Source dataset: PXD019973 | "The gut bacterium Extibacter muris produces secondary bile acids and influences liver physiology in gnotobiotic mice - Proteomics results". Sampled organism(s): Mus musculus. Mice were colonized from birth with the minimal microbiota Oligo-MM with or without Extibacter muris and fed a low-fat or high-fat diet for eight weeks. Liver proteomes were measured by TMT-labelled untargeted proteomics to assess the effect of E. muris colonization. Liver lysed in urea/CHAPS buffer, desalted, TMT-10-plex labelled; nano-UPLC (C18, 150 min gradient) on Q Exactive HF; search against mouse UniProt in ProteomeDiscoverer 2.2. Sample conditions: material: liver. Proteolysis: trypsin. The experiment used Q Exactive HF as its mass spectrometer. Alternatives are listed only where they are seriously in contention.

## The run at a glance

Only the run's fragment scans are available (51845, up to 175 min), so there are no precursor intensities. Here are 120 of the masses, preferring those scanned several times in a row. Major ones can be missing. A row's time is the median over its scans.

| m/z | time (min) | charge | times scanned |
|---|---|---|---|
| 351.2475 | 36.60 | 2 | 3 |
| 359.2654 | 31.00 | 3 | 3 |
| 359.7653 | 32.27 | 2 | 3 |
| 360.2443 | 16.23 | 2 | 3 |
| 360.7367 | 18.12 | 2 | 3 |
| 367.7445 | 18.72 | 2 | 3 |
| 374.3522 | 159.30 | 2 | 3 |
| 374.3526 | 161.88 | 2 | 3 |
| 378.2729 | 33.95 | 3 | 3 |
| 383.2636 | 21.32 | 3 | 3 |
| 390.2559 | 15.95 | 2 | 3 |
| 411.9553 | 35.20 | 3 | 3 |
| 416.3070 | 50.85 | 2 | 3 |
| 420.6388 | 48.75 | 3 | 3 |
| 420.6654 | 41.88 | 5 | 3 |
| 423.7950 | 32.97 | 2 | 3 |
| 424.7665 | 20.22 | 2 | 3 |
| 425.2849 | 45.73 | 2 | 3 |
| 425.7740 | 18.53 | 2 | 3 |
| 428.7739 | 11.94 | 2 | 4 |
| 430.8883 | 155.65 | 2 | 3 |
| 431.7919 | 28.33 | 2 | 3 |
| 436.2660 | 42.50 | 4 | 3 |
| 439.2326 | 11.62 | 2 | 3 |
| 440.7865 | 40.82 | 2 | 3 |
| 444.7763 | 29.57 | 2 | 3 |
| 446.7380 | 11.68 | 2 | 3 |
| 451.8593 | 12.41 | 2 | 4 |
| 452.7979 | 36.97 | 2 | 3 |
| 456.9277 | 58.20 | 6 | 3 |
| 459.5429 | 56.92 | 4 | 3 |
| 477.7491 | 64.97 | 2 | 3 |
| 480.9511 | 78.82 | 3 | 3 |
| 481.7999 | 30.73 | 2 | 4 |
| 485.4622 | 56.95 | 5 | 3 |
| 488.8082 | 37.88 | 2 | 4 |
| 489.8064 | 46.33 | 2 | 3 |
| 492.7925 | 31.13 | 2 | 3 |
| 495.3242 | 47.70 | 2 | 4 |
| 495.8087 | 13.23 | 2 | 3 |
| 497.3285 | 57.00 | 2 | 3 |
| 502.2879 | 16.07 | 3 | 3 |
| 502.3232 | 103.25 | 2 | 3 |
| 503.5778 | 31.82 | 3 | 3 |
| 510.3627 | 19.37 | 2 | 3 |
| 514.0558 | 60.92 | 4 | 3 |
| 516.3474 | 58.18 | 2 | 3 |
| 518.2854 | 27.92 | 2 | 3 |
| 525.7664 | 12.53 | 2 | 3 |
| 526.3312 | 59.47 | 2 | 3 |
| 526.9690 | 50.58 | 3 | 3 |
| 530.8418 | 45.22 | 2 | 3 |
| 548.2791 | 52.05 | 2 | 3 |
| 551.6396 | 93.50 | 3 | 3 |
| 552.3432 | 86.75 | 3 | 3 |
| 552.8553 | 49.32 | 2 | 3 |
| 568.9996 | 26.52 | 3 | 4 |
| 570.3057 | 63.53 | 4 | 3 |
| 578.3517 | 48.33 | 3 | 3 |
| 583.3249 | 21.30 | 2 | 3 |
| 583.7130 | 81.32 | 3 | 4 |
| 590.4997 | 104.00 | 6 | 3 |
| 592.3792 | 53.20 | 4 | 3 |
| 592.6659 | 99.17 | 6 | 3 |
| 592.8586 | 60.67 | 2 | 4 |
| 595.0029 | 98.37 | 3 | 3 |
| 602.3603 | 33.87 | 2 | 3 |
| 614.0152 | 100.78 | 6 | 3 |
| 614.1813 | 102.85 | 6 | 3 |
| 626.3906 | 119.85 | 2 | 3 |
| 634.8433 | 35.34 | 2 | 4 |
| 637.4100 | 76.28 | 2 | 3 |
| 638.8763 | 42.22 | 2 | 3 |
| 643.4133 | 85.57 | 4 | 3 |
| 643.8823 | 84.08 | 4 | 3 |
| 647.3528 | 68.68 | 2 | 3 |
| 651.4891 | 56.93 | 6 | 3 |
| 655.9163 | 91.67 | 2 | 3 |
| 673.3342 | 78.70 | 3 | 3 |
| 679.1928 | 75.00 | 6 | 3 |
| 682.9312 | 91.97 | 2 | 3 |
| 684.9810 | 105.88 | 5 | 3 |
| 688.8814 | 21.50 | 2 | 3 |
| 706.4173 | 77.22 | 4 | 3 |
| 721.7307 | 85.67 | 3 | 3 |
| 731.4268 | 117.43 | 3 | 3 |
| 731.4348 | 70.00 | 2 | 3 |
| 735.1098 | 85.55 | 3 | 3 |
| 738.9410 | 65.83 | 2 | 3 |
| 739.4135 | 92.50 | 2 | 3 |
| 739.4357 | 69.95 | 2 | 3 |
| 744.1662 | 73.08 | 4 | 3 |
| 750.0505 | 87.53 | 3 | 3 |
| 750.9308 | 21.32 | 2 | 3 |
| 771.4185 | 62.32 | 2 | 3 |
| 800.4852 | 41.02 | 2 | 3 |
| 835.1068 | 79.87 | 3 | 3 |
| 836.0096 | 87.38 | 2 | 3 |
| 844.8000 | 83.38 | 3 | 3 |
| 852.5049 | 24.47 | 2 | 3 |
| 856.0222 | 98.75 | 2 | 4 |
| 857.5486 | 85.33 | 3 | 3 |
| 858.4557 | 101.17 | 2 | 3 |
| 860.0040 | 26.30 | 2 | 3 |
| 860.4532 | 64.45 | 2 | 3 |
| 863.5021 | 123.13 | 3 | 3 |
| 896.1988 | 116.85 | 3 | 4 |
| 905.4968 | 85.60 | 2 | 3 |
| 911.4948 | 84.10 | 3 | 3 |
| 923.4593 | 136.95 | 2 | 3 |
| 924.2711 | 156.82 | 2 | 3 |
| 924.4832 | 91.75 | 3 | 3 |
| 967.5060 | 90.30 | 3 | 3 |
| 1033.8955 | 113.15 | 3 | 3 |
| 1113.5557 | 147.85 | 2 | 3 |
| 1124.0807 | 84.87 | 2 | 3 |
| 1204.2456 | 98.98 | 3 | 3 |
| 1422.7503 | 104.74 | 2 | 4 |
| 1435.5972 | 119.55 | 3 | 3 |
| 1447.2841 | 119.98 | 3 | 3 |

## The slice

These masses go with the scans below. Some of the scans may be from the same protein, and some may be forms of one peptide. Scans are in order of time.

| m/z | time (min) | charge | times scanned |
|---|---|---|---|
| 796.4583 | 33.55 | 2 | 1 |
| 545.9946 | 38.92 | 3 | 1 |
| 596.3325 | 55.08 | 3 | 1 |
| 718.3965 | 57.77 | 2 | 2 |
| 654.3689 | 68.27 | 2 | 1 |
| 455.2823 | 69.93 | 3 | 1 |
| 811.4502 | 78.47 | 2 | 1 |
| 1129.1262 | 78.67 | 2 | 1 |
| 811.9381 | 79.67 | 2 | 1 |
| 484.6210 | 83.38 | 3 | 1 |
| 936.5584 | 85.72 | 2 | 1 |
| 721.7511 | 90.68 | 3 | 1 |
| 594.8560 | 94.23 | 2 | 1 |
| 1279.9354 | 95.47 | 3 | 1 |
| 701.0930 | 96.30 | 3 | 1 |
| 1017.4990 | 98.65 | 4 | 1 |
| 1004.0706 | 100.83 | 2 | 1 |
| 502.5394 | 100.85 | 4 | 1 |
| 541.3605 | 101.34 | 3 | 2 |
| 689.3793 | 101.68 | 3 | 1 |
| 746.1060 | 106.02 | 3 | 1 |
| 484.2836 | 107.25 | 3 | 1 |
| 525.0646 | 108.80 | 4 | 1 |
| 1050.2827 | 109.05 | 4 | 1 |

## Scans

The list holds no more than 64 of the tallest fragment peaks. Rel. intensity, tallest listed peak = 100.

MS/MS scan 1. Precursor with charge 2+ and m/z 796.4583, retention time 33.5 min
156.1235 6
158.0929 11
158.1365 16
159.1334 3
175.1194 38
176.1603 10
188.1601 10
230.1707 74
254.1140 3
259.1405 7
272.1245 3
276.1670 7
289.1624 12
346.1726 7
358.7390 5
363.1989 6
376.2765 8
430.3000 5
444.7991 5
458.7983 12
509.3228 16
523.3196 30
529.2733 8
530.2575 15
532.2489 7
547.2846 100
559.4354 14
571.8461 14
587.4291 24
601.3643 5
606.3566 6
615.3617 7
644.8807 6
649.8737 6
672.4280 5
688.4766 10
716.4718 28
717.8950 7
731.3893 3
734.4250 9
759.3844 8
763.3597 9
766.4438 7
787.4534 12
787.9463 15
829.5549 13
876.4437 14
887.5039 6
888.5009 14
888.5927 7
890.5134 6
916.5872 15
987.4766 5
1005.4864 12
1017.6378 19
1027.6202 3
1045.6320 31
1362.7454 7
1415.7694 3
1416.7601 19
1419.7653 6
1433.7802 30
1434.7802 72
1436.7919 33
Marked peaks: y1-NH3 158.0929, y1 175.1194, cleaved tag 230.1707, int PSS-H2O 254.1140, y2-NH3 259.1405, int PSS 272.1245, y2 276.1670, y3-NH3 346.1726, y3 363.1989, b5++ 523.3196, y5-H2O 529.2733, y5-NH3 530.2575, y5 547.2846, a1 559.4354, b6++ 571.8461, b1 587.4291, b7-H2O++ 606.3566, b7++ 615.3617, b8-H2O++ 649.8737, a2 688.4766, b2 716.4718, y7 763.3597, parent-H2O++ 787.4534, parent-NH3++ 787.9463, b3 829.5549, y8 876.4437, a4 888.5927, b4 916.5872, y9-H2O 987.4766, y9 1005.4864, a5 1017.6378, b5-H2O 1027.6202, b5 1045.6320
Match: (+229.16)-K(+229.16)ELSEPSSTR
Estimated confidence: 0.99
Source protein: Carbamoyl-phosphate synthase [ammonia], mitochondrial (Cps1, Q8C196)

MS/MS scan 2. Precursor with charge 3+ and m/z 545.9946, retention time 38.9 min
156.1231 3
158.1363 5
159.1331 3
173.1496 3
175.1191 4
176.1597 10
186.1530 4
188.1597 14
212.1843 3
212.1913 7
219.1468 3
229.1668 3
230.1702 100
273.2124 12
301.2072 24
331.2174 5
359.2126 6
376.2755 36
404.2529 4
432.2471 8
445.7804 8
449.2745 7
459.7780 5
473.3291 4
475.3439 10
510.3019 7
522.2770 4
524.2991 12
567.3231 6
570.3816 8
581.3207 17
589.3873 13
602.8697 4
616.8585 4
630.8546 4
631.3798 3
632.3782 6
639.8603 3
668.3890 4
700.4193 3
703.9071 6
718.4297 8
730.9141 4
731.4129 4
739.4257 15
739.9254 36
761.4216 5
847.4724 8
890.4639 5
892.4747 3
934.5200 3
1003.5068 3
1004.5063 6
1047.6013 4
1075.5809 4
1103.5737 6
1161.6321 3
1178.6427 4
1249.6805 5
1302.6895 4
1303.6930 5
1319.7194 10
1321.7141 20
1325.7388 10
Marked peaks: cleaved tag 230.1702, a1 273.2124, b1 301.2072, y1 376.2755, a2 404.2529, b2 432.2471, b4++ 459.7780, y2 475.3439, b5++ 524.2991, b6++ 581.3207, y3 589.3873, y6++ 602.8697, b7++ 630.8546, y7++ 668.3890, y4-H2O 700.4193, y4 718.4297, y5 847.4724, b6 1161.6321
Match: (+229.16)-AMK(+229.16)EENVK(+229.16)
Estimated confidence: 0.99
Source protein: Carbamoyl-phosphate synthase [ammonia], mitochondrial (Cps1, Q8C196)

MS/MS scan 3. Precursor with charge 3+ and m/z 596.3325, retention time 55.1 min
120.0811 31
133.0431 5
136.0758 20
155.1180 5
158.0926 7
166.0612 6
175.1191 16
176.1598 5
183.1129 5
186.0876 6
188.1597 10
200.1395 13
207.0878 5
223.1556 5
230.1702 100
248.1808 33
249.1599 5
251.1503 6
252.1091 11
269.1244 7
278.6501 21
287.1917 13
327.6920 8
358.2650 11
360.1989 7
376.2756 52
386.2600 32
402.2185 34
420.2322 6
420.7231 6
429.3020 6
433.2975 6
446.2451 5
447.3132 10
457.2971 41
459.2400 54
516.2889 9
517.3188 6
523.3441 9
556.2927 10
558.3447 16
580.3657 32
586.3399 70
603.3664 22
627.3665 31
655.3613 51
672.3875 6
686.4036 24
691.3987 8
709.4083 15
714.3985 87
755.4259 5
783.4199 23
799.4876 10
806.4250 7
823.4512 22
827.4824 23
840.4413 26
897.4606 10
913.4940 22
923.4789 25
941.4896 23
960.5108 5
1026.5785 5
Marked peaks: F immonium 120.0811, cleaved tag 230.1702, b1 287.1917, a2 358.2650, y1 376.2756, b2 386.2600, a3 429.3020, b3 457.2971, y2 523.3441, a4 558.3447, y3 580.3657, b4 586.3399, a5 686.4036, y4-H2O 691.3987, y4 709.4083, b5 714.3985, a6 799.4876, y5-NH3 806.4250, y5 823.4512, b6 827.4824, y6 960.5108
Match: (+229.16)-GVAEQLHNEGFK(+229.16)
Estimated confidence: 0.99
Source protein: Carbamoyl-phosphate synthase [ammonia], mitochondrial (Cps1, Q8C196)

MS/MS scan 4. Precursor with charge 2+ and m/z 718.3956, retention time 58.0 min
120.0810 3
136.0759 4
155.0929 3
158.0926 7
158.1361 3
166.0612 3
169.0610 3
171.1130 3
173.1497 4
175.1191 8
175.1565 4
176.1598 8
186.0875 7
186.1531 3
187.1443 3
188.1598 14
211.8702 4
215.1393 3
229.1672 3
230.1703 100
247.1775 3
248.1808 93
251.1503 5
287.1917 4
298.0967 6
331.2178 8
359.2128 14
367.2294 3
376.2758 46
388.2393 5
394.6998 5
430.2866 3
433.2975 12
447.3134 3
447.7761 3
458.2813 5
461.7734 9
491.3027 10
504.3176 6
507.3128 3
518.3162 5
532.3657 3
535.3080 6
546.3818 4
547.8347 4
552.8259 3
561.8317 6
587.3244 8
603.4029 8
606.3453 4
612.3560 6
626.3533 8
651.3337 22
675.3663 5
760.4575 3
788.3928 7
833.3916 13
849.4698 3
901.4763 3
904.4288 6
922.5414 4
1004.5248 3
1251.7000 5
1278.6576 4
Marked peaks: cleaved tag 230.1703, a1 331.2178, b1 359.2128, y1 376.2758, a2 430.2866, y2 433.2975, b2 458.2813, y3 532.3657, b3 587.3244, y4 603.4029, b5 833.3916, y6 849.4698, b6 904.4288
Match: (+229.16)-EVEMDAVGK(+229.16)
Estimated confidence: 0.99
Source protein: Carbamoyl-phosphate synthase [ammonia], mitochondrial (Cps1, Q8C196)

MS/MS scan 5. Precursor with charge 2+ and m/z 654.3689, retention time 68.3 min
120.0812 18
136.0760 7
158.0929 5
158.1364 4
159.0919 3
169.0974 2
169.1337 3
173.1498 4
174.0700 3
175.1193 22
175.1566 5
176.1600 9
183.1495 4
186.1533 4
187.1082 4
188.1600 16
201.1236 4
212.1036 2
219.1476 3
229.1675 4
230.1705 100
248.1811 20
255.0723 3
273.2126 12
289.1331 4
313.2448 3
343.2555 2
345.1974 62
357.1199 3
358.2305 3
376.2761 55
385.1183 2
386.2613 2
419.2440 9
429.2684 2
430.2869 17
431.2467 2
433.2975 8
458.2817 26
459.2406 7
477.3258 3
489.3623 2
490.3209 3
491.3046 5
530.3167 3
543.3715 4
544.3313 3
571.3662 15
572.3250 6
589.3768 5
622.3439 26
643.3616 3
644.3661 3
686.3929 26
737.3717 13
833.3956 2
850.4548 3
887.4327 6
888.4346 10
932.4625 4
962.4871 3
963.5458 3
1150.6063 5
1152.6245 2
Marked peaks: cleaved tag 230.1705, b1 345.1974, y1 376.2761, a2 430.2869, b2 458.2817, y2 491.3046, a3 543.3715, b3 571.3662, y3 622.3439, b4 686.3929, y4 737.3717, y5 850.4548, b6 932.4625, y6 963.5458
Match: (+229.16)-DILN(+0.98)MDK(+229.16)
Estimated confidence: 0.99
Source protein: Carbamoyl-phosphate synthase [ammonia], mitochondrial (Cps1, Q8C196)

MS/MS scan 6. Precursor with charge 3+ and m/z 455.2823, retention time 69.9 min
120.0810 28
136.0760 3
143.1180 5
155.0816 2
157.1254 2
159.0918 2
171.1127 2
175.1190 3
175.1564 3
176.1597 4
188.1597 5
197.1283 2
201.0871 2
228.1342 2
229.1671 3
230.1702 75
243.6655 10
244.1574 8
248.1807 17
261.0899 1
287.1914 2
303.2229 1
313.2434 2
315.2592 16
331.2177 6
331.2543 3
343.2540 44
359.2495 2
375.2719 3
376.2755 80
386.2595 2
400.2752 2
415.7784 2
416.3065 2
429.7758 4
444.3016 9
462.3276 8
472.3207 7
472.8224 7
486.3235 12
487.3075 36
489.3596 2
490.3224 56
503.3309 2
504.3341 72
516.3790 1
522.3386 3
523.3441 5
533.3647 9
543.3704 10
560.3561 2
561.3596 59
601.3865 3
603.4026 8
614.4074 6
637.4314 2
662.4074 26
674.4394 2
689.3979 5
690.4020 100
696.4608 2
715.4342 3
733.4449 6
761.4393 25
Marked peaks: F immonium 120.0810, int AV-CO 143.1180, int AV 171.1127, int AE 201.0871, int VQ 228.1342, cleaved tag 230.1702, y2-NH3++ 244.1574, a1 315.2592, b1 343.2540, y1-NH3 359.2495, y1 376.2755, a2 462.3276, y2-H2O 486.3235, y2-NH3 487.3075, b2 490.3224, y2 504.3341, a3 533.3647, b3 561.3596, y3 603.4026, a4 662.4074, y4 674.4394, b4 690.4020, a5 733.4449, b5 761.4393
Match: (+229.16)-LFAEAVQK(+229.16)
Estimated confidence: 0.99
Source protein: Carbamoyl-phosphate synthase [ammonia], mitochondrial (Cps1, Q8C196)

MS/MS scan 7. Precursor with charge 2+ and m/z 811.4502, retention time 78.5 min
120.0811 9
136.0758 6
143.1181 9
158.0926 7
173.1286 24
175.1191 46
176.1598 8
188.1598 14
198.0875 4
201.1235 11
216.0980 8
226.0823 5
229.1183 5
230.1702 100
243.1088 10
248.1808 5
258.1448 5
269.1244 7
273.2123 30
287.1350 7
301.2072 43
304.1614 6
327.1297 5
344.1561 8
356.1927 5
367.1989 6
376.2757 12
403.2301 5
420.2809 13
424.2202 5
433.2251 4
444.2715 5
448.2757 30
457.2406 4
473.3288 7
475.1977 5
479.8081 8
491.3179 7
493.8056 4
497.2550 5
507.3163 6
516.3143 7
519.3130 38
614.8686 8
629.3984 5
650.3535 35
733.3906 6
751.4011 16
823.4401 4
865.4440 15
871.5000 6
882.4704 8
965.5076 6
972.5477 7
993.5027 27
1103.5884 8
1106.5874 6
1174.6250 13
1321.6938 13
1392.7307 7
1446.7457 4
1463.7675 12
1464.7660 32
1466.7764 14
Marked peaks: F immonium 120.0811, y1-NH3 158.0926, y1 175.1191, int TN-H2O 198.0875, int VE-CO 201.1235, int TN 216.0980, int VE 229.1183, cleaved tag 230.1702, int NQ 243.1088, a1 273.2123, y2-NH3 287.1350, b1 301.2072, y2 304.1614, int TNQ 344.1561, int NQI 356.1927, y3 403.2301, a2 420.2809, b2 448.2757, int TNQI 457.2406, int MTNQ 475.1977, a3 491.3179, y4 516.3143, b3 519.3130, y5 629.3984, b4 650.3535, b5-H2O 733.3906, b5 751.4011, b6 865.4440, y7 871.5000, a7 965.5076, y8 972.5477, b7 993.5027, y9 1103.5884, b8 1106.5874, y10 1174.6250, y11 1321.6938
Match: (+229.16)-AFAMTNQILVER
Estimated confidence: 0.99
Source protein: Carbamoyl-phosphate synthase [ammonia], mitochondrial (Cps1, Q8C196)

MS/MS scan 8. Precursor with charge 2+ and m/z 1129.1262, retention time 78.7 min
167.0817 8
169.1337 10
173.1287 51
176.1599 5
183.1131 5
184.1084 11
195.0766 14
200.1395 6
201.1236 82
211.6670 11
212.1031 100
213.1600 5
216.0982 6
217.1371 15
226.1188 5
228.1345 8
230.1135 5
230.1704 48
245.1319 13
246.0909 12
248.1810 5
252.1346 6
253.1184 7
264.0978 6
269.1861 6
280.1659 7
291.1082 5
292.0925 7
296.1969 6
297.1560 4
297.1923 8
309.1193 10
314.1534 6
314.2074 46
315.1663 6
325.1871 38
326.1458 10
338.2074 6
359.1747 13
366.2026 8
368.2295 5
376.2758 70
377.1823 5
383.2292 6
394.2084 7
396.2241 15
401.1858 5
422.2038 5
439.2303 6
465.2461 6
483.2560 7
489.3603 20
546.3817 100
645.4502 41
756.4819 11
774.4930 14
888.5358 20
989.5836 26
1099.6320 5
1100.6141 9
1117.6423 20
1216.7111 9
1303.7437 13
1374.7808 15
Marked peaks: a2 173.1287, b2-H2O 183.1131, int NP-CO 184.1084, int NI-CO 200.1395, b2 201.1236, int NP 212.1031, int VL 213.1600, int TN 216.0982, int LM-CO 217.1371, int NI 228.1345, int QT 230.1135, cleaved tag 230.1704, int LM 245.1319, int MN 246.0909, b3-H2O 296.1969, int SVQ-H2O 297.1560, b3 314.2074, int SVQ 315.1663, int PNI 325.1871, int NPN 326.1458, int LMN 359.1747, y1 376.2758, int PNIA 396.2241, int NPNI 439.2303, int PNIAS 483.2560, y2 489.3603, y3 546.3817, y4 645.4502, y5-H2O 756.4819, y5 774.4930, y6 888.5358, y7 989.5836, y8-H2O 1099.6320, y8-NH3 1100.6141, y8 1117.6423, y9 1216.7111, y10 1303.7437, y11 1374.7808
Match: TVLMNPNIASVQTNEVGLK(+229.16)
Estimated confidence: 0.99
Source protein: Carbamoyl-phosphate synthase [ammonia], mitochondrial (Cps1, Q8C196)

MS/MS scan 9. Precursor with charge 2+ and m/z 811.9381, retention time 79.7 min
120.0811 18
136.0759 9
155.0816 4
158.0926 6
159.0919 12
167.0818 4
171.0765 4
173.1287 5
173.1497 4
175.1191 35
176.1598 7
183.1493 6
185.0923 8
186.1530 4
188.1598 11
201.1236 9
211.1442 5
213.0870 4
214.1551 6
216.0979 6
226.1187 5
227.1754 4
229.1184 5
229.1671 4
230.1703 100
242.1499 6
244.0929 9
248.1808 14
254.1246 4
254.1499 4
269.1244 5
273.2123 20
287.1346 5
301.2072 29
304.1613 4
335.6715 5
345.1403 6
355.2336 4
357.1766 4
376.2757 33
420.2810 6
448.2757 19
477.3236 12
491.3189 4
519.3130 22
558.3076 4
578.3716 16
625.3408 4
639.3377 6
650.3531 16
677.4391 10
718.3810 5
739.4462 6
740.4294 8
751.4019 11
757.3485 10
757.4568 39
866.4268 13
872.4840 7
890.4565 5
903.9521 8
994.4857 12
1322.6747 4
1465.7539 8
Against scan 7, this peptide measures about 0.98 Da heavier. Shared peaks include scan 7's b1, b2, b3, b4, b5, y1 and y2. Shifted by that mass: that scan's b6 to 866.4268, b7 to 994.4857, y7 to 872.4840, y11 to 1322.6747.
Marked peaks: F immonium 120.0811, y1-NH3 158.0926, y1 175.1191, int VE-CO 201.1236, int QI-CO 214.1551, int N(+0.98)Q-CO 216.0979, int IL 227.1754, int VE 229.1184, cleaved tag 230.1703, int QI 242.1499, int N(+0.98)Q 244.0929, a1 273.2123, y2-NH3 287.1346, b1 301.2072, y2 304.1613, int TN(+0.98)Q 345.1403, int QIL 355.2336, int N(+0.98)QI 357.1766, a2 420.2810, b2 448.2757, a3 491.3189, b3 519.3130, b4 650.3531, y6-H2O 739.4462, y6-NH3 740.4294, b5 751.4019, y6 757.4568, b6 866.4268, y7 872.4840, b7 994.4857, y11 1322.6747
Match: (+229.16)-AFAMTN(+0.98)QILVER
Estimated confidence: 0.99
Source protein: Carbamoyl-phosphate synthase [ammonia], mitochondrial (Cps1, Q8C196)

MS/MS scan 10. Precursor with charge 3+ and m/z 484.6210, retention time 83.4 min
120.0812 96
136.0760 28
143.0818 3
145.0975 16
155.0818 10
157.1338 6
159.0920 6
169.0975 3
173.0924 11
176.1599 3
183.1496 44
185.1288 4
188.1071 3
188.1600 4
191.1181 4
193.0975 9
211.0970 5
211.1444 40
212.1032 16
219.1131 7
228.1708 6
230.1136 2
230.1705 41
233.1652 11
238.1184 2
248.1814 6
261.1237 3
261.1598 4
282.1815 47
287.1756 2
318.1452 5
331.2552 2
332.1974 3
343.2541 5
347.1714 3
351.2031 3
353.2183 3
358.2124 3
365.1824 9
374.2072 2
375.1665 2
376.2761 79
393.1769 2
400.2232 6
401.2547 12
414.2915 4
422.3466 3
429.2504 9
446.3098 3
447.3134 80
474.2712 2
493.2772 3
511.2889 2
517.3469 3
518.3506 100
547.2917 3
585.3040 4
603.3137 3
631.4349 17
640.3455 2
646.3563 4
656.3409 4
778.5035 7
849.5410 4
Marked peaks: F immonium 120.0812, Y immonium 136.0760, int AA 143.0818, a2 145.0975, b2-H2O 155.0818, int LA-CO 157.1338, b2 173.0924, int PL-CO 183.1496, int LA 185.1288, int AF-CO 191.1181, int PL 211.1444, b3-H2O 212.1032, int AF 219.1131, b3 230.1136, cleaved tag 230.1705, int FI-CO 233.1652, int YP 261.1237, int FI 261.1598, int PLA 282.1815, int GYP 318.1452, int LAF 332.1974, a4 365.1824, int YPL 374.2072, b4-H2O 375.1665, y1 376.2761, b4 393.1769, int PLAF 429.2504, y2 447.3134, y3 518.3506, b6-H2O 585.3040, b6 603.3137, y4 631.4349, b7-H2O 656.3409, y5 778.5035, y6 849.5410
Match: ATGYPLAFIAAK(+229.16)
Estimated confidence: 0.99
Source protein: Carbamoyl-phosphate synthase [ammonia], mitochondrial (Cps1, Q8C196)

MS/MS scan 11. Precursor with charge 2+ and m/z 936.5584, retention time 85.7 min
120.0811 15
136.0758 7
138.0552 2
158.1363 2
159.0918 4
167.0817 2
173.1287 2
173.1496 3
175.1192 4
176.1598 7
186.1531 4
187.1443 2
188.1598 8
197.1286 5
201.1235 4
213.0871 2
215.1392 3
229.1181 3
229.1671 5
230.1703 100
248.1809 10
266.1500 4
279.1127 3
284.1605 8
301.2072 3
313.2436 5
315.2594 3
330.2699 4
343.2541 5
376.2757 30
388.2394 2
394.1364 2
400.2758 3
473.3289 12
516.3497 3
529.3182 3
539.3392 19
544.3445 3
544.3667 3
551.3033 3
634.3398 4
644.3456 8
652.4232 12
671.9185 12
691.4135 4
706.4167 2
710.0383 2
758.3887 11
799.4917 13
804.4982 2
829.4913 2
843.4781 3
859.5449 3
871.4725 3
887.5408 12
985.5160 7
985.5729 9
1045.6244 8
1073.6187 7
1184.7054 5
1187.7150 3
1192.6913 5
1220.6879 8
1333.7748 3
Marked peaks: F immonium 120.0811, Y immonium 136.0758, W immonium 159.0918, a2 187.1443, b2-H2O 197.1286, b2 215.1392, cleaved tag 230.1703, b3-H2O 284.1605, y1 376.2757, y2 539.3392, y3 652.4232, y6++ 671.9185, int K(+229.16)WF 691.4135, y4 799.4917, int K(+229.16)WFL 804.4982, y9++ 829.4913, a6 859.5449, b6 887.5408, y5 985.5729, a7 1045.6244, b7 1073.6187, a8 1192.6913, b8 1220.6879, b9 1333.7748
Match: LTSIDK(+229.16)WFLYK(+229.16)
Estimated confidence: 0.99
Source protein: Carbamoyl-phosphate synthase [ammonia], mitochondrial (Cps1, Q8C196)

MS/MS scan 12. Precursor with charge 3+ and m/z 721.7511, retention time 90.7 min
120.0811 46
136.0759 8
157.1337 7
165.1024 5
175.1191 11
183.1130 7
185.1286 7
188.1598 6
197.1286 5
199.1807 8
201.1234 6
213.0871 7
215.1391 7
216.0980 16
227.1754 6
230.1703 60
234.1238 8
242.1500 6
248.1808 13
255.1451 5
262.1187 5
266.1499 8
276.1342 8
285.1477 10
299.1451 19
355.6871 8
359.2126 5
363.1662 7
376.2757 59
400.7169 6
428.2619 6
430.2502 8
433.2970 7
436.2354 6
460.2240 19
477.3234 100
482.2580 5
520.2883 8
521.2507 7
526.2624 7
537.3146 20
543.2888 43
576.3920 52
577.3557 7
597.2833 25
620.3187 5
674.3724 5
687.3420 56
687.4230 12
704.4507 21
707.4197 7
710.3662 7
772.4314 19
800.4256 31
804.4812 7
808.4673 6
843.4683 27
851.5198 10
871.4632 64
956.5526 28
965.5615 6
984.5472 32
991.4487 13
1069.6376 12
Marked peaks: F immonium 120.0811, int IA-CO 157.1337, b3++ 165.1024, int VT-H2O 183.1130, int IA 185.1286, int LT-H2O 197.1286, int LL-CO 199.1807, int VT 201.1234, int LT 215.1391, int TN 216.0980, int LL 227.1754, cleaved tag 230.1703, int NF-CO 234.1238, int GIA 242.1500, int NF 262.1187, int FQ 276.1342, int TNF 363.1662, y1 376.2757, b8++ 400.7169, b4 428.2619, b9++ 436.2354, y2 477.3234, b5-NH3 526.2624, b5 543.2888, y3 576.3920, b7 687.3420, y4-NH3 687.4230, y4 704.4507, a8 772.4314, b8 800.4256, a9 843.4683, y5 851.5198, b9 871.4632, a10 956.5526, y6 965.5615, b10 984.5472
Match: RTAVDSGIALLTNFQVTK(+229.16)
Estimated confidence: 0.99
Source protein: Carbamoyl-phosphate synthase [ammonia], mitochondrial (Cps1, Q8C196)

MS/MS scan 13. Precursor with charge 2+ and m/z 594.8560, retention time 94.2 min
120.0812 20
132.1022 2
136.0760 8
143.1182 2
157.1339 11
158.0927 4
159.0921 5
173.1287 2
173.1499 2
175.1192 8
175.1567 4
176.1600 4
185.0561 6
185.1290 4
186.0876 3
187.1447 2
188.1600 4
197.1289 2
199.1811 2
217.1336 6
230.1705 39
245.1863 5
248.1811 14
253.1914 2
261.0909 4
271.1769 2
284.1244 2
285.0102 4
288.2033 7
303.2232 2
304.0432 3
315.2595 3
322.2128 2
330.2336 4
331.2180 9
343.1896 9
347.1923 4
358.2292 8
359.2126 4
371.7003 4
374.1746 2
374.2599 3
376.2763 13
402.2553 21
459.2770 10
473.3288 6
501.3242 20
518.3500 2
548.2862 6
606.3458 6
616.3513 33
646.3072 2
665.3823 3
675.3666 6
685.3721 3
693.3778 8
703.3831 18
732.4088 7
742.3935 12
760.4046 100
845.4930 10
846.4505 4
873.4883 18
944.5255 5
Marked peaks: y1 132.1022, int IA-CO 157.1339, int IA 185.1290, cleaved tag 230.1705, y2 245.1863, a1 303.2232, b1 331.2180, a2 374.2599, b2 402.2553, a3 473.3288, b3 501.3242, b4 616.3513, b5-H2O 685.3721, b5 703.3831, a6 732.4088, b6-H2O 742.3935, b6 760.4046, a7 845.4930, b7 873.4883, b8 944.5255
Match: (+229.16)-TAVDSGIALL
Estimated confidence: 0.99
Source protein: Carbamoyl-phosphate synthase [ammonia], mitochondrial (Cps1, Q8C196)

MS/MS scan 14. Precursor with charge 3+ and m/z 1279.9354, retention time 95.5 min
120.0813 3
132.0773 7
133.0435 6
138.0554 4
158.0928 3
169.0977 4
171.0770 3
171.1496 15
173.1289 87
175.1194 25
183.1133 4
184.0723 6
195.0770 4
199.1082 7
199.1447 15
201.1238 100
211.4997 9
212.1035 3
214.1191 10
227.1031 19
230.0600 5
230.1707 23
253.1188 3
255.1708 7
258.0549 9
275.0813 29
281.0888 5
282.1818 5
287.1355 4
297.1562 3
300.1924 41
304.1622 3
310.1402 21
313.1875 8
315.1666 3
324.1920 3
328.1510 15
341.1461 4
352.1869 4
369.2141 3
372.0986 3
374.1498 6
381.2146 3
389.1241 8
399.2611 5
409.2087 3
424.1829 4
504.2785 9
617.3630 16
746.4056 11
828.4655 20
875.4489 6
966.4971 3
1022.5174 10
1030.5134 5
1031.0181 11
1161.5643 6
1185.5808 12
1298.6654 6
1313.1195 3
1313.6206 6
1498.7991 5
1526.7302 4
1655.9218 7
Marked peaks: F immonium 120.0813, C(cam) immonium 133.0435, y1-NH3 158.0928, int VV-CO 171.1496, a2 173.1289, y1 175.1194, b2-H2O 183.1133, int PE-CO 199.1082, int VV 199.1447, b2 201.1238, int NP 212.1035, int VN 214.1191, int PE 227.1031, cleaved tag 230.1707, int NC(+57.02) 275.0813, b3-H2O 282.1818, y2-NH3 287.1355, b3 300.1924, y2 304.1622, int PET-H2O 310.1402, int VVN 313.1875, int PET 328.1510, int NPE 341.1461, int VNC(+57.02) 374.1498, int NC(+57.02)N 389.1241, b4 399.2611, y4 504.2785, y5 617.3630, y6 746.4056, y11++ 828.4655, y7 875.4489, y8 1022.5174, y14++ 1030.5134, y14++ isotope 1031.0181, y16++ 1161.5643, y9 1185.5808, y10 1298.6654, y19++ 1313.1195, y19++ isotope 1313.6206, y11 1655.9218
Match: TVVVNC(+57.02)NPETVSTDFDEC(+57.02)DK(+229.16)LYFEELSLER
Estimated confidence: 0.99
Source protein: Carbamoyl-phosphate synthase [ammonia], mitochondrial (Cps1, Q8C196)

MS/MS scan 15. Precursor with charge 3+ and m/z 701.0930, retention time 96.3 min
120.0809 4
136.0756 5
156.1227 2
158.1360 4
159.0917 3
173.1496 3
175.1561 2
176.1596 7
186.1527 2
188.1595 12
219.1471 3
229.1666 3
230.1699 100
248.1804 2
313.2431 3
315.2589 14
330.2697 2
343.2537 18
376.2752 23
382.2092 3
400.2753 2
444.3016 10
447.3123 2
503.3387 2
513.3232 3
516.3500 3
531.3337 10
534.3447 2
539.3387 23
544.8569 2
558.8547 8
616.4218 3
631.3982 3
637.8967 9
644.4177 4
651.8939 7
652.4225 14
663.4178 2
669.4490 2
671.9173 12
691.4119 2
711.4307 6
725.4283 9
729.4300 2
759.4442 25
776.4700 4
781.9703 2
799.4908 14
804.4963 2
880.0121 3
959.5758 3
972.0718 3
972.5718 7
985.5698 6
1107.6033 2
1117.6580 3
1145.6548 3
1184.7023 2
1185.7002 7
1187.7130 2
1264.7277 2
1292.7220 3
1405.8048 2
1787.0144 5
Against scan 11, the neutral mass is about 229.15 Da heavier. Shared peaks include that scan's y1, y2, y3, y4, y5 and y6++. Shifted by that mass: that scan's b2 to 444.3016.
Marked peaks: F immonium 120.0809, Y immonium 136.0756, W immonium 159.0917, cleaved tag 230.1699, a1 315.2589, b1 343.2537, y1 376.2752, b2 444.3016, a3 503.3387, b3-H2O 513.3232, b3 531.3337, y2 539.3387, b6++ 558.8547, a4 616.4218, b4 644.4177, b7++ 651.8939, y3 652.4225, y6++ 671.9173, int K(+229.16)WF 691.4119, b8++ 725.4283, y7++ 729.4300, b5 759.4442, b9++ 781.9703, y4 799.4908, int K(+229.16)WFL 804.4963, y10++ 880.0121, y5 985.5698
Match: (+229.16)-LTSIDK(+229.16)WFLYK(+229.16)
Estimated confidence: 0.99
Source protein: Carbamoyl-phosphate synthase [ammonia], mitochondrial (Cps1, Q8C196)

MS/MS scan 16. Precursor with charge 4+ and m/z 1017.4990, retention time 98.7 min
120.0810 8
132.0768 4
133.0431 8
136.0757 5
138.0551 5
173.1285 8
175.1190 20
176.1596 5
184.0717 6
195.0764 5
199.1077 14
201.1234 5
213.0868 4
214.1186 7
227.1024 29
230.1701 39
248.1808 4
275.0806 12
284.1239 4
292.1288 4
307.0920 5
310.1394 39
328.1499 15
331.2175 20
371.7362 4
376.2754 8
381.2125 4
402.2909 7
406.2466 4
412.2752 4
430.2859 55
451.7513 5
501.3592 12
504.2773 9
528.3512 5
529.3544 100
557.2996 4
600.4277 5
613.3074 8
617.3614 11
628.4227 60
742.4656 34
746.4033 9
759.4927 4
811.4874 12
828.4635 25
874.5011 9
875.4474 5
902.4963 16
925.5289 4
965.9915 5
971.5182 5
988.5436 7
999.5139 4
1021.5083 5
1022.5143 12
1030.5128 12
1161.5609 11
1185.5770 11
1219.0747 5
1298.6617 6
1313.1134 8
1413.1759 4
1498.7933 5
Relative to scan 14, this peptide measures about 229.18 Da heavier. Recurring here: that scan's y7, y8, y9, y10, y11++, y14++, y16++ and y19++.
Marked peaks: F immonium 120.0810, C(cam) immonium 133.0431, Y immonium 136.0757, int TV-CO 173.1285, y1 175.1190, int PE-CO 199.1077, int TV 201.1234, int VN 214.1186, int PE 227.1024, cleaved tag 230.1701, int NC(+57.02) 275.0806, int PET-H2O 310.1394, int PET 328.1499, b1 331.2175, a2 402.2909, b2-H2O 412.2752, b2 430.2859, a3 501.3592, y4 504.2773, b3 529.3544, a4 600.4277, y5 617.3614, b4 628.4227, b5 742.4656, y6 746.4033, y11++ 828.4635, a6 874.5011, y7 875.4474, b6 902.4963, y13++ 965.9915, b7-NH3 999.5139, y14-H2O++ 1021.5083, y8 1022.5143, y14++ 1030.5128, y16++ 1161.5609, y9 1185.5770, y17++ 1219.0747, y10 1298.6617, y19++ 1313.1134, y21++ 1413.1759
Match: (+229.16)-TVVVNC(+57.02)NPETVSTDFDEC(+57.02)DK(+229.16)LYFEELSLER
Estimated confidence: 0.99
Source protein: Carbamoyl-phosphate synthase [ammonia], mitochondrial (Cps1, Q8C196)

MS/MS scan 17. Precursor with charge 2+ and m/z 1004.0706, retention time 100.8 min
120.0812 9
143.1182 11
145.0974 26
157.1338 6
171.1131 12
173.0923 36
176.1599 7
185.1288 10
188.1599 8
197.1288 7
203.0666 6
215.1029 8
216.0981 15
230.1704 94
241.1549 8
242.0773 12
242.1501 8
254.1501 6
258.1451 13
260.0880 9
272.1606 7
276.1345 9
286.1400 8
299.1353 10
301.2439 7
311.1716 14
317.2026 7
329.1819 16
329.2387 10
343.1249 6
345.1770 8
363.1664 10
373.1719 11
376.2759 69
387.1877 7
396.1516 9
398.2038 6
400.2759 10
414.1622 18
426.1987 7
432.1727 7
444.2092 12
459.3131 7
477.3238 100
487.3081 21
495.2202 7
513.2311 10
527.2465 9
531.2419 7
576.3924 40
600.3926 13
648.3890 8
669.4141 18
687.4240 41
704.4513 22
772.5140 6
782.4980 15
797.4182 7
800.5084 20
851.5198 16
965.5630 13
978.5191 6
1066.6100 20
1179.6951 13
Relative to scan 12, the neutral mass is about 156.10 Da lighter. Recurring here: scan 12's y1, y2, y3, y4, y5 and y6. Moved by the same mass: that scan's b4 to 272.1606 (b3 here), b5 to 387.1877 (b4 here), b7 to 531.2419 (b6 here).
Marked peaks: F immonium 120.0812, int AV-CO 143.1182, a2 145.0974, int IA-CO 157.1338, int AV 171.1131, b2 173.0923, int IA 185.1288, int DS 203.0666, int VD 215.1029, int TN 216.0981, cleaved tag 230.1704, int DSG-H2O 242.0773, int GIA 242.1501, b3-H2O 254.1501, int SGI 258.1451, int DSG 260.0880, b3 272.1606, int FQ 276.1345, int AVD 286.1400, int LTN-H2O 311.1716, int LTN 329.1819, int TNF 363.1664, int AVDS 373.1719, y1 376.2759, b4 387.1877, y2-H2O 459.3131, y2 477.3238, b6-H2O 513.2311, b6 531.2419, y3 576.3924, y4-NH3 687.4240, y4 704.4513, y5 851.5198, y6 965.5630, y7 1066.6100, y8 1179.6951
Match: TAVDSGIALLTNFQVTK(+229.16)
Estimated confidence: 0.95
Source protein: Carbamoyl-phosphate synthase [ammonia], mitochondrial (Cps1, Q8C196)

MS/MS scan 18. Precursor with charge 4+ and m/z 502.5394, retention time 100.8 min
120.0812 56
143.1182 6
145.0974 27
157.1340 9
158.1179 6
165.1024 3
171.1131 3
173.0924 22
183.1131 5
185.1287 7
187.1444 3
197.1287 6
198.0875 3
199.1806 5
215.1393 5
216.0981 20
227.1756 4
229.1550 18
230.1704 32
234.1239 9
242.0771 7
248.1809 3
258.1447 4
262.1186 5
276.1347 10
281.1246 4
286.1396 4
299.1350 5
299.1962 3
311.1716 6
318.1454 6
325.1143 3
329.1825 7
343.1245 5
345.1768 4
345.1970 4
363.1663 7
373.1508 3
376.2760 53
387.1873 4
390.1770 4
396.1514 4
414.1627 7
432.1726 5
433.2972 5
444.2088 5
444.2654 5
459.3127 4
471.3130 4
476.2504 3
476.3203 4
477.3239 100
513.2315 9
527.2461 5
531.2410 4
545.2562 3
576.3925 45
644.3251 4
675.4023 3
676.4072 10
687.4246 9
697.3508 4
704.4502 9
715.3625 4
Same neutral mass as scan 17, in a different charge state and at about the same time. Shared peaks include scan 17's b2, b4, b6, y1, y2, y3 and y4.
Marked peaks: F immonium 120.0812, int AV-CO 143.1182, a2 145.0974, int IA-CO 157.1340, int AV 171.1131, b2 173.0924, int IA 185.1287, int LT-CO 187.1444, int LT-H2O 197.1287, int TN-H2O 198.0875, int LL-CO 199.1806, int LT 215.1393, int TN 216.0981, int LL 227.1756, cleaved tag 230.1704, int NF-CO 234.1239, int SGI 258.1447, int NF 262.1186, int FQ 276.1347, int AVD 286.1396, int LTN-H2O 311.1716, int LTN 329.1825, int TNF 363.1663, y1 376.2760, b4 387.1873, int NFQ 390.1770, y2-H2O 459.3127, int LTNF 476.2504, y2 477.3239, b6-H2O 513.2315, b6 531.2410, y3 576.3925, b7 644.3251, y4-NH3 687.4246, b8-H2O 697.3508, y4 704.4502, b8 715.3625
Match: TAVDSGIALLTNFQVTK(+229.16)
Estimated confidence: 0.99
Source protein: Carbamoyl-phosphate synthase [ammonia], mitochondrial (Cps1, Q8C196)

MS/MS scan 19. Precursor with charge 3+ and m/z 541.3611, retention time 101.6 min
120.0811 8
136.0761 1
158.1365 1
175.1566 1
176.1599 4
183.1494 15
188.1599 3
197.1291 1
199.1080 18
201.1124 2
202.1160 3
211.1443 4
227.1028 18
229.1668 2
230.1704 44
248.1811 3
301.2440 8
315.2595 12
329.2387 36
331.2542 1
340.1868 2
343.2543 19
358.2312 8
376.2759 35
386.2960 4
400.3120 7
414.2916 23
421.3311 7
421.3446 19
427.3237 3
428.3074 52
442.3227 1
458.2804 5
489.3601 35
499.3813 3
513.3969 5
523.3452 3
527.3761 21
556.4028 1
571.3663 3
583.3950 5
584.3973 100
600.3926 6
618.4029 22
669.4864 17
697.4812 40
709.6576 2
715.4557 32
Marked peaks: int IP-CO 183.1494, int PE-CO 199.1080, int IP 211.1443, int PE 227.1028, cleaved tag 230.1704, a1 315.2595, int LPE 340.1868, b1 343.2543, y4++ 358.2312, y1 376.2759, a2 386.2960, b2 414.2916, y2 489.3601, a3 499.3813, b3 527.3761, a4 556.4028, b4 584.3973, y3-H2O 600.3926, y3 618.4029, a5 669.4864, b5 697.4812, y4 715.4557
Match: (+229.16)-IALGIPLPEIK(+229.16)
Estimated confidence: 0.99
Source protein: Carbamoyl-phosphate synthase [ammonia], mitochondrial (Cps1, Q8C196)

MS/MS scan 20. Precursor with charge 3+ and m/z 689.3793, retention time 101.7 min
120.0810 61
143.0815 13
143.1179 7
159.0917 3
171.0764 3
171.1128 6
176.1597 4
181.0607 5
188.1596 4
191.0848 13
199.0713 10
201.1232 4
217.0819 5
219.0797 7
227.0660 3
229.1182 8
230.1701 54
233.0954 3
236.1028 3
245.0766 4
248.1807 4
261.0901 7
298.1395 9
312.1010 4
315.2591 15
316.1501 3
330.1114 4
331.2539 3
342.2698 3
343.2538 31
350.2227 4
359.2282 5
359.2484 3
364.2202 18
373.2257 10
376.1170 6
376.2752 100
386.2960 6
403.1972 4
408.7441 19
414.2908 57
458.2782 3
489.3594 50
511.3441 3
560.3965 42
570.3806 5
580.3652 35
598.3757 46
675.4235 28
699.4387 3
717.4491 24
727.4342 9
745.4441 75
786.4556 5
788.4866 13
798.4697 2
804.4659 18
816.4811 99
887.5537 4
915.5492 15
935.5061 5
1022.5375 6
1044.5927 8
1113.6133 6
Marked peaks: F immonium 120.0810, int AV-CO 143.1179, int AV 171.1128, int SM-CO 191.0848, int ES-H2O 199.0713, int VE-CO 201.1232, int ES 217.0819, int SM 219.0797, int ED-H2O 227.0660, int VE 229.1182, cleaved tag 230.1701, int ME-CO 233.0954, int ED 245.0766, int ME 261.0901, int VES-H2O 298.1395, a1 315.2591, int VES 316.1501, b1 343.2538, y1-NH3 359.2484, int MED 376.1170, y1 376.2752, a2 386.2960, int APSF 403.1972, b2 414.2908, y2 489.3594, b3 511.3441, y3 560.3965, a4 570.3806, b4-H2O 580.3652, b4 598.3757, y4 675.4235, a5 717.4491, b5-H2O 727.4342, b5 745.4441, y5-H2O 786.4556, a6 788.4866, b6-H2O 798.4697, y5 804.4659, b6 816.4811, a7 887.5537, b7 915.5492, y6 935.5061, y7 1022.5375, b8 1044.5927, b9-H2O 1113.6133
Match: (+229.16)-IAPSFAVESMEDALK(+229.16)
Estimated confidence: 0.99
Source protein: Carbamoyl-phosphate synthase [ammonia], mitochondrial (Cps1, Q8C196)

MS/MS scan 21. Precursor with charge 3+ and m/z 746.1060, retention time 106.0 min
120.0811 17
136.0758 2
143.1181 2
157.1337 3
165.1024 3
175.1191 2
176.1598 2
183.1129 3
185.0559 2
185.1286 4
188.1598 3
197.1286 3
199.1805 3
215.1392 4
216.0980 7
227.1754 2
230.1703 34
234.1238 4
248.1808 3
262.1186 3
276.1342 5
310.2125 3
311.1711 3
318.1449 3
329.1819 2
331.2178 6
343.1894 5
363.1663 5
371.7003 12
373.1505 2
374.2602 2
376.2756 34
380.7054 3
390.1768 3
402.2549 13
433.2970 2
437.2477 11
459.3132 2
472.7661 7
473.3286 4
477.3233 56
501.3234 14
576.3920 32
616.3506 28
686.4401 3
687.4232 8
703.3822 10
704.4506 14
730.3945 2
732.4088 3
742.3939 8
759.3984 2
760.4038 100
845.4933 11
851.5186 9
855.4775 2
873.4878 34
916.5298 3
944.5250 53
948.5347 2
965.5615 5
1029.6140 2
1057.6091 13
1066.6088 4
Against scan 18, the neutral mass is about 229.17 Da heavier. Recurring here: that scan's y1, y2, y3 and y4. Moved by the same mass: scan 18's b2 to 402.2549, b4 to 616.3506, b6 to 760.4038, b7 to 873.4878, b8 to 944.5250.
Marked peaks: F immonium 120.0811, int IA-CO 157.1337, int IA 185.1286, int LT-H2O 197.1286, int LL-CO 199.1805, int LT 215.1392, int TN 216.0980, int LL 227.1754, cleaved tag 230.1703, int NF-CO 234.1238, int NF 262.1186, int FQ 276.1342, int LTN-H2O 311.1711, int LTN 329.1819, b1 331.2178, int TNF 363.1663, a2 374.2602, y1 376.2756, int NFQ 390.1768, b2 402.2549, y2-H2O 459.3132, a3 473.3286, y2 477.3233, b3 501.3234, y3 576.3920, b4 616.3506, y4-H2O 686.4401, y4-NH3 687.4232, b5 703.3822, y4 704.4506, a6 732.4088, b6-H2O 742.3939, b6 760.4038, a7 845.4933, y5 851.5186, b7-H2O 855.4775, b7 873.4878, a8 916.5298, b8 944.5250, y6-NH3 948.5347, y6 965.5615, a9 1029.6140, b9 1057.6091, y7 1066.6088
Match: (+229.16)-TAVDSGIALLTNFQVTK(+229.16)
Estimated confidence: 0.99
Source protein: Carbamoyl-phosphate synthase [ammonia], mitochondrial (Cps1, Q8C196)

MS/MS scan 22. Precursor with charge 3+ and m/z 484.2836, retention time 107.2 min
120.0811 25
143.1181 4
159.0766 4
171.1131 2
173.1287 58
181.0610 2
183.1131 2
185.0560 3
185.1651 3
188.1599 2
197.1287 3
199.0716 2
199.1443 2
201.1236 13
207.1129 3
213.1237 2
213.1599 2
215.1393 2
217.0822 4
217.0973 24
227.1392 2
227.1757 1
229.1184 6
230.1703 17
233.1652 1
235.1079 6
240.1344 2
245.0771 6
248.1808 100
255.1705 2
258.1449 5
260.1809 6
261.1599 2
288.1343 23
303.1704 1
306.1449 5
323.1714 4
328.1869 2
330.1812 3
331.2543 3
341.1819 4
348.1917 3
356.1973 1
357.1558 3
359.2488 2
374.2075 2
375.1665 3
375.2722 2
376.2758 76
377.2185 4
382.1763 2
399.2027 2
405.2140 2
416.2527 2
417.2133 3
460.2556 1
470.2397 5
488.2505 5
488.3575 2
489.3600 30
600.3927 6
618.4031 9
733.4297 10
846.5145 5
Marked peaks: F immonium 120.0811, int AV-CO 143.1181, int SA 159.0766, int AV 171.1131, a2 173.1287, b2-H2O 183.1131, int VL-CO 185.1651, b2 201.1236, int FS-CO 207.1129, int VL 213.1599, int DE-CO 217.0822, int FS-H2O 217.0973, int LD 229.1184, cleaved tag 230.1703, int IF-CO 233.1652, int FS 235.1079, int SAV-H2O 240.1344, int DE 245.0771, int SAV 258.1449, int IF 261.1599, int FSA-H2O 288.1343, int FSA 306.1449, int VLD 328.1869, b3-H2O 330.1812, b3 348.1917, y1-NH3 359.2488, y1 376.2758, int FSAV 405.2140, b4-H2O 417.2133, b5-H2O 488.2505, y2 489.3600, y3-H2O 600.3927, y3 618.4031, y4 733.4297, y5 846.5145
Match: SIFSAVLDELK(+229.16)
Estimated confidence: 0.99
Source protein: Carbamoyl-phosphate synthase [ammonia], mitochondrial (Cps1, Q8C196)

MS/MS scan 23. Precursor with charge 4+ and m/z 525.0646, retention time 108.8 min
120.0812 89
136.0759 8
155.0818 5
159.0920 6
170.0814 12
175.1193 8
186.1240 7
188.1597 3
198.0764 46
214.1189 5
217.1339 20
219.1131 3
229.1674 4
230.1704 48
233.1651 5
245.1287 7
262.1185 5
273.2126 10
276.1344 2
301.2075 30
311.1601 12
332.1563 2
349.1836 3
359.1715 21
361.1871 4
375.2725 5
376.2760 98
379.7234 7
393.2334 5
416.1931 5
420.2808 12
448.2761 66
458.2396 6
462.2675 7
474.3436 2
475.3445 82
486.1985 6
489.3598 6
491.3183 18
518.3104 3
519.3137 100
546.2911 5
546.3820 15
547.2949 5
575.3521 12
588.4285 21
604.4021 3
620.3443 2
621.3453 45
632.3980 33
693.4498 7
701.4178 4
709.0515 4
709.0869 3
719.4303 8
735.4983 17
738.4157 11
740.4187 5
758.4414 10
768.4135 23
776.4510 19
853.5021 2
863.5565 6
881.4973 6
Marked peaks: F immonium 120.0812, int GP 155.0818, int NV-CO 186.1240, int NV 214.1189, int PF-CO 217.1339, int FA 219.1131, cleaved tag 230.1704, int PF 245.1287, int FN 262.1185, a1 273.2126, int QF 276.1344, b1 301.2075, int PFN 359.1715, int FNV 361.1871, y1 376.2760, int GPFN 416.1931, a2 420.2808, b2 448.2761, int PFNV 458.2396, y2 475.3445, a3 491.3183, b3 519.3137, y3 588.4285, a4 604.4021, b4 632.3980, b5-H2O 701.4178, b5 719.4303, y4 735.4983, b6-H2O 758.4414, b6 776.4510, y5 863.5565
Match: (+229.16)-AFAISGPFNVQFLVK(+229.16) isolated at M+1
Estimated confidence: 0.98
Source protein: Carbamoyl-phosphate synthase [ammonia], mitochondrial (Cps1, Q8C196)

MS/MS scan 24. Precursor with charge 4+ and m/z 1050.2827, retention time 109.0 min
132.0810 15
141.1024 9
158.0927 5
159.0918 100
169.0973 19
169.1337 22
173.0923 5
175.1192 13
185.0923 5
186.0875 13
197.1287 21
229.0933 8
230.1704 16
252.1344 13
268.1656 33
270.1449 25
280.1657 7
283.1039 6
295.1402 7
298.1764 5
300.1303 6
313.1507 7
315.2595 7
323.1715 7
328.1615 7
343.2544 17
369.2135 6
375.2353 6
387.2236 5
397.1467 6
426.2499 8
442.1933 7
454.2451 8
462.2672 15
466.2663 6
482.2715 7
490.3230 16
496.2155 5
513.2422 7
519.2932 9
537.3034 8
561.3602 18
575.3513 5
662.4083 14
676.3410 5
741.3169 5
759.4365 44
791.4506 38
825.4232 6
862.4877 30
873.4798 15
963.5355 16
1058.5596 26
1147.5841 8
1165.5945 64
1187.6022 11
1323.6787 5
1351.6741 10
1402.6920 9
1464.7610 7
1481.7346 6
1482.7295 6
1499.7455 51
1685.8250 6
Marked peaks: int PA-CO 141.1024, y1-NH3 158.0927, W immonium 159.0918, int PA 169.0973, int VP-CO 169.1337, int AT 173.0923, y1 175.1192, int PS 185.0923, int NA 186.0875, int VP 197.1287, int NN 229.0933, cleaved tag 230.1704, int PAT-H2O 252.1344, int VPA 268.1656, int PAT 270.1449, int TPV-H2O 280.1657, int PSQ-H2O 295.1402, int TPV 298.1764, int NAN 300.1303, int PSQ 313.1507, a1 315.2595, int NNV 328.1615, b1 343.2544, int VPAT 369.2135, y3 375.2353, int PSQE 442.1933, int PVAW 454.2451, y4 462.2672, int PATPV 466.2663, b2 490.3230, int PATPVA 537.3034, b3 561.3602, y5 575.3513, b4 662.4083, y7 759.4365, b5 791.4506, b6 862.4877, y8 873.4798, b7 963.5355, y10 1058.5596, b9-H2O 1147.5841, b9 1165.5945, y11 1187.6022, a10 1323.6787, b10 1351.6741, y13 1402.6920, b11 1464.7610, y14-H2O 1481.7346, y14-NH3 1482.7295, y14 1499.7455, y15 1685.8250
Match: (+229.16)-LFATEATSDWLNANNVPATPVAWPSQEGQNPSLSSIR
Estimated confidence: 0.99
Source protein: Carbamoyl-phosphate synthase [ammonia], mitochondrial (Cps1, Q8C196)

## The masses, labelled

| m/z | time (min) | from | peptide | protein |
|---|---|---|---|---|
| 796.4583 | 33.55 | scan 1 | (+229.16)-K(+229.16)ELSEPSSTR | Cps1 |
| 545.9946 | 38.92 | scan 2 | (+229.16)-AMK(+229.16)EENVK(+229.16) | Cps1 |
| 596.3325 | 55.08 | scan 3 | (+229.16)-GVAEQLHNEGFK(+229.16) | Cps1 |
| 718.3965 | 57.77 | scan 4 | (+229.16)-EVEMDAVGK(+229.16) | Cps1 |
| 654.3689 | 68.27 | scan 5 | (+229.16)-DILN(+0.98)MDK(+229.16) | Cps1 |
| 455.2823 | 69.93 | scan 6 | (+229.16)-LFAEAVQK(+229.16) | Cps1 |
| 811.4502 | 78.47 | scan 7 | (+229.16)-AFAMTNQILVER | Cps1 |
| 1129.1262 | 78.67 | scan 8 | TVLMNPNIASVQTNEVGLK(+229.16) | Cps1 |
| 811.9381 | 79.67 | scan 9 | (+229.16)-AFAMTN(+0.98)QILVER | Cps1 |
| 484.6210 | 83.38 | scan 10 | ATGYPLAFIAAK(+229.16) | Cps1 |
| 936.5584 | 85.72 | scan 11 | LTSIDK(+229.16)WFLYK(+229.16) | Cps1 |
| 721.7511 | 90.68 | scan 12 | RTAVDSGIALLTNFQVTK(+229.16) | Cps1 |
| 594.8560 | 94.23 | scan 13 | (+229.16)-TAVDSGIALL | Cps1 |
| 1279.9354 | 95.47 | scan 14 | TVVVNC(+57.02)NPETVSTDFDEC(+57.02)DK(+229.16)LYFEELSLER | Cps1 |
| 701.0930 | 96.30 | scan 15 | (+229.16)-LTSIDK(+229.16)WFLYK(+229.16) | Cps1 |
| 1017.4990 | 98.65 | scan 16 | (+229.16)-TVVVNC(+57.02)NPETVSTDFDEC(+57.02)DK(+229.16)LYFEELSLER | Cps1 |
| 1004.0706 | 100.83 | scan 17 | TAVDSGIALLTNFQVTK(+229.16) | Cps1 |
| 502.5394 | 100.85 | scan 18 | TAVDSGIALLTNFQVTK(+229.16) | Cps1 |
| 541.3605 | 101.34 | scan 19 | (+229.16)-IALGIPLPEIK(+229.16) | Cps1 |
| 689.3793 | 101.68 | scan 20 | (+229.16)-IAPSFAVESMEDALK(+229.16) | Cps1 |
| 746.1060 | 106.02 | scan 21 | (+229.16)-TAVDSGIALLTNFQVTK(+229.16) | Cps1 |
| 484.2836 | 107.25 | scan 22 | SIFSAVLDELK(+229.16) | Cps1 |
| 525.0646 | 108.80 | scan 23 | (+229.16)-AFAISGPFNVQFLVK(+229.16) isolated at M+1 | Cps1 |
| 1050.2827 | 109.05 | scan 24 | (+229.16)-LFATEATSDWLNANNVPATPVAWPSQEGQNPSLSSIR | Cps1 |

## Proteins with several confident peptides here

- Scans 1, 2, 3, 4, 5, 6, 7, 8, 9, 10, 11, 12, 13, 14, 15, 16, 17, 18, 19, 20, 21, 22, 23 and 24: 19 peptides of Carbamoyl-phosphate synthase [ammonia], mitochondrial (Cps1, Q8C196). These scans cover residues 451-477, 561-575, 613-624, 729-751, 841-850, 870-880, 883-889, 1010-1039, 1090-1100, 1175-1183, 1233-1247, 1376-1424 and 1454-1479 of its 1500 residues.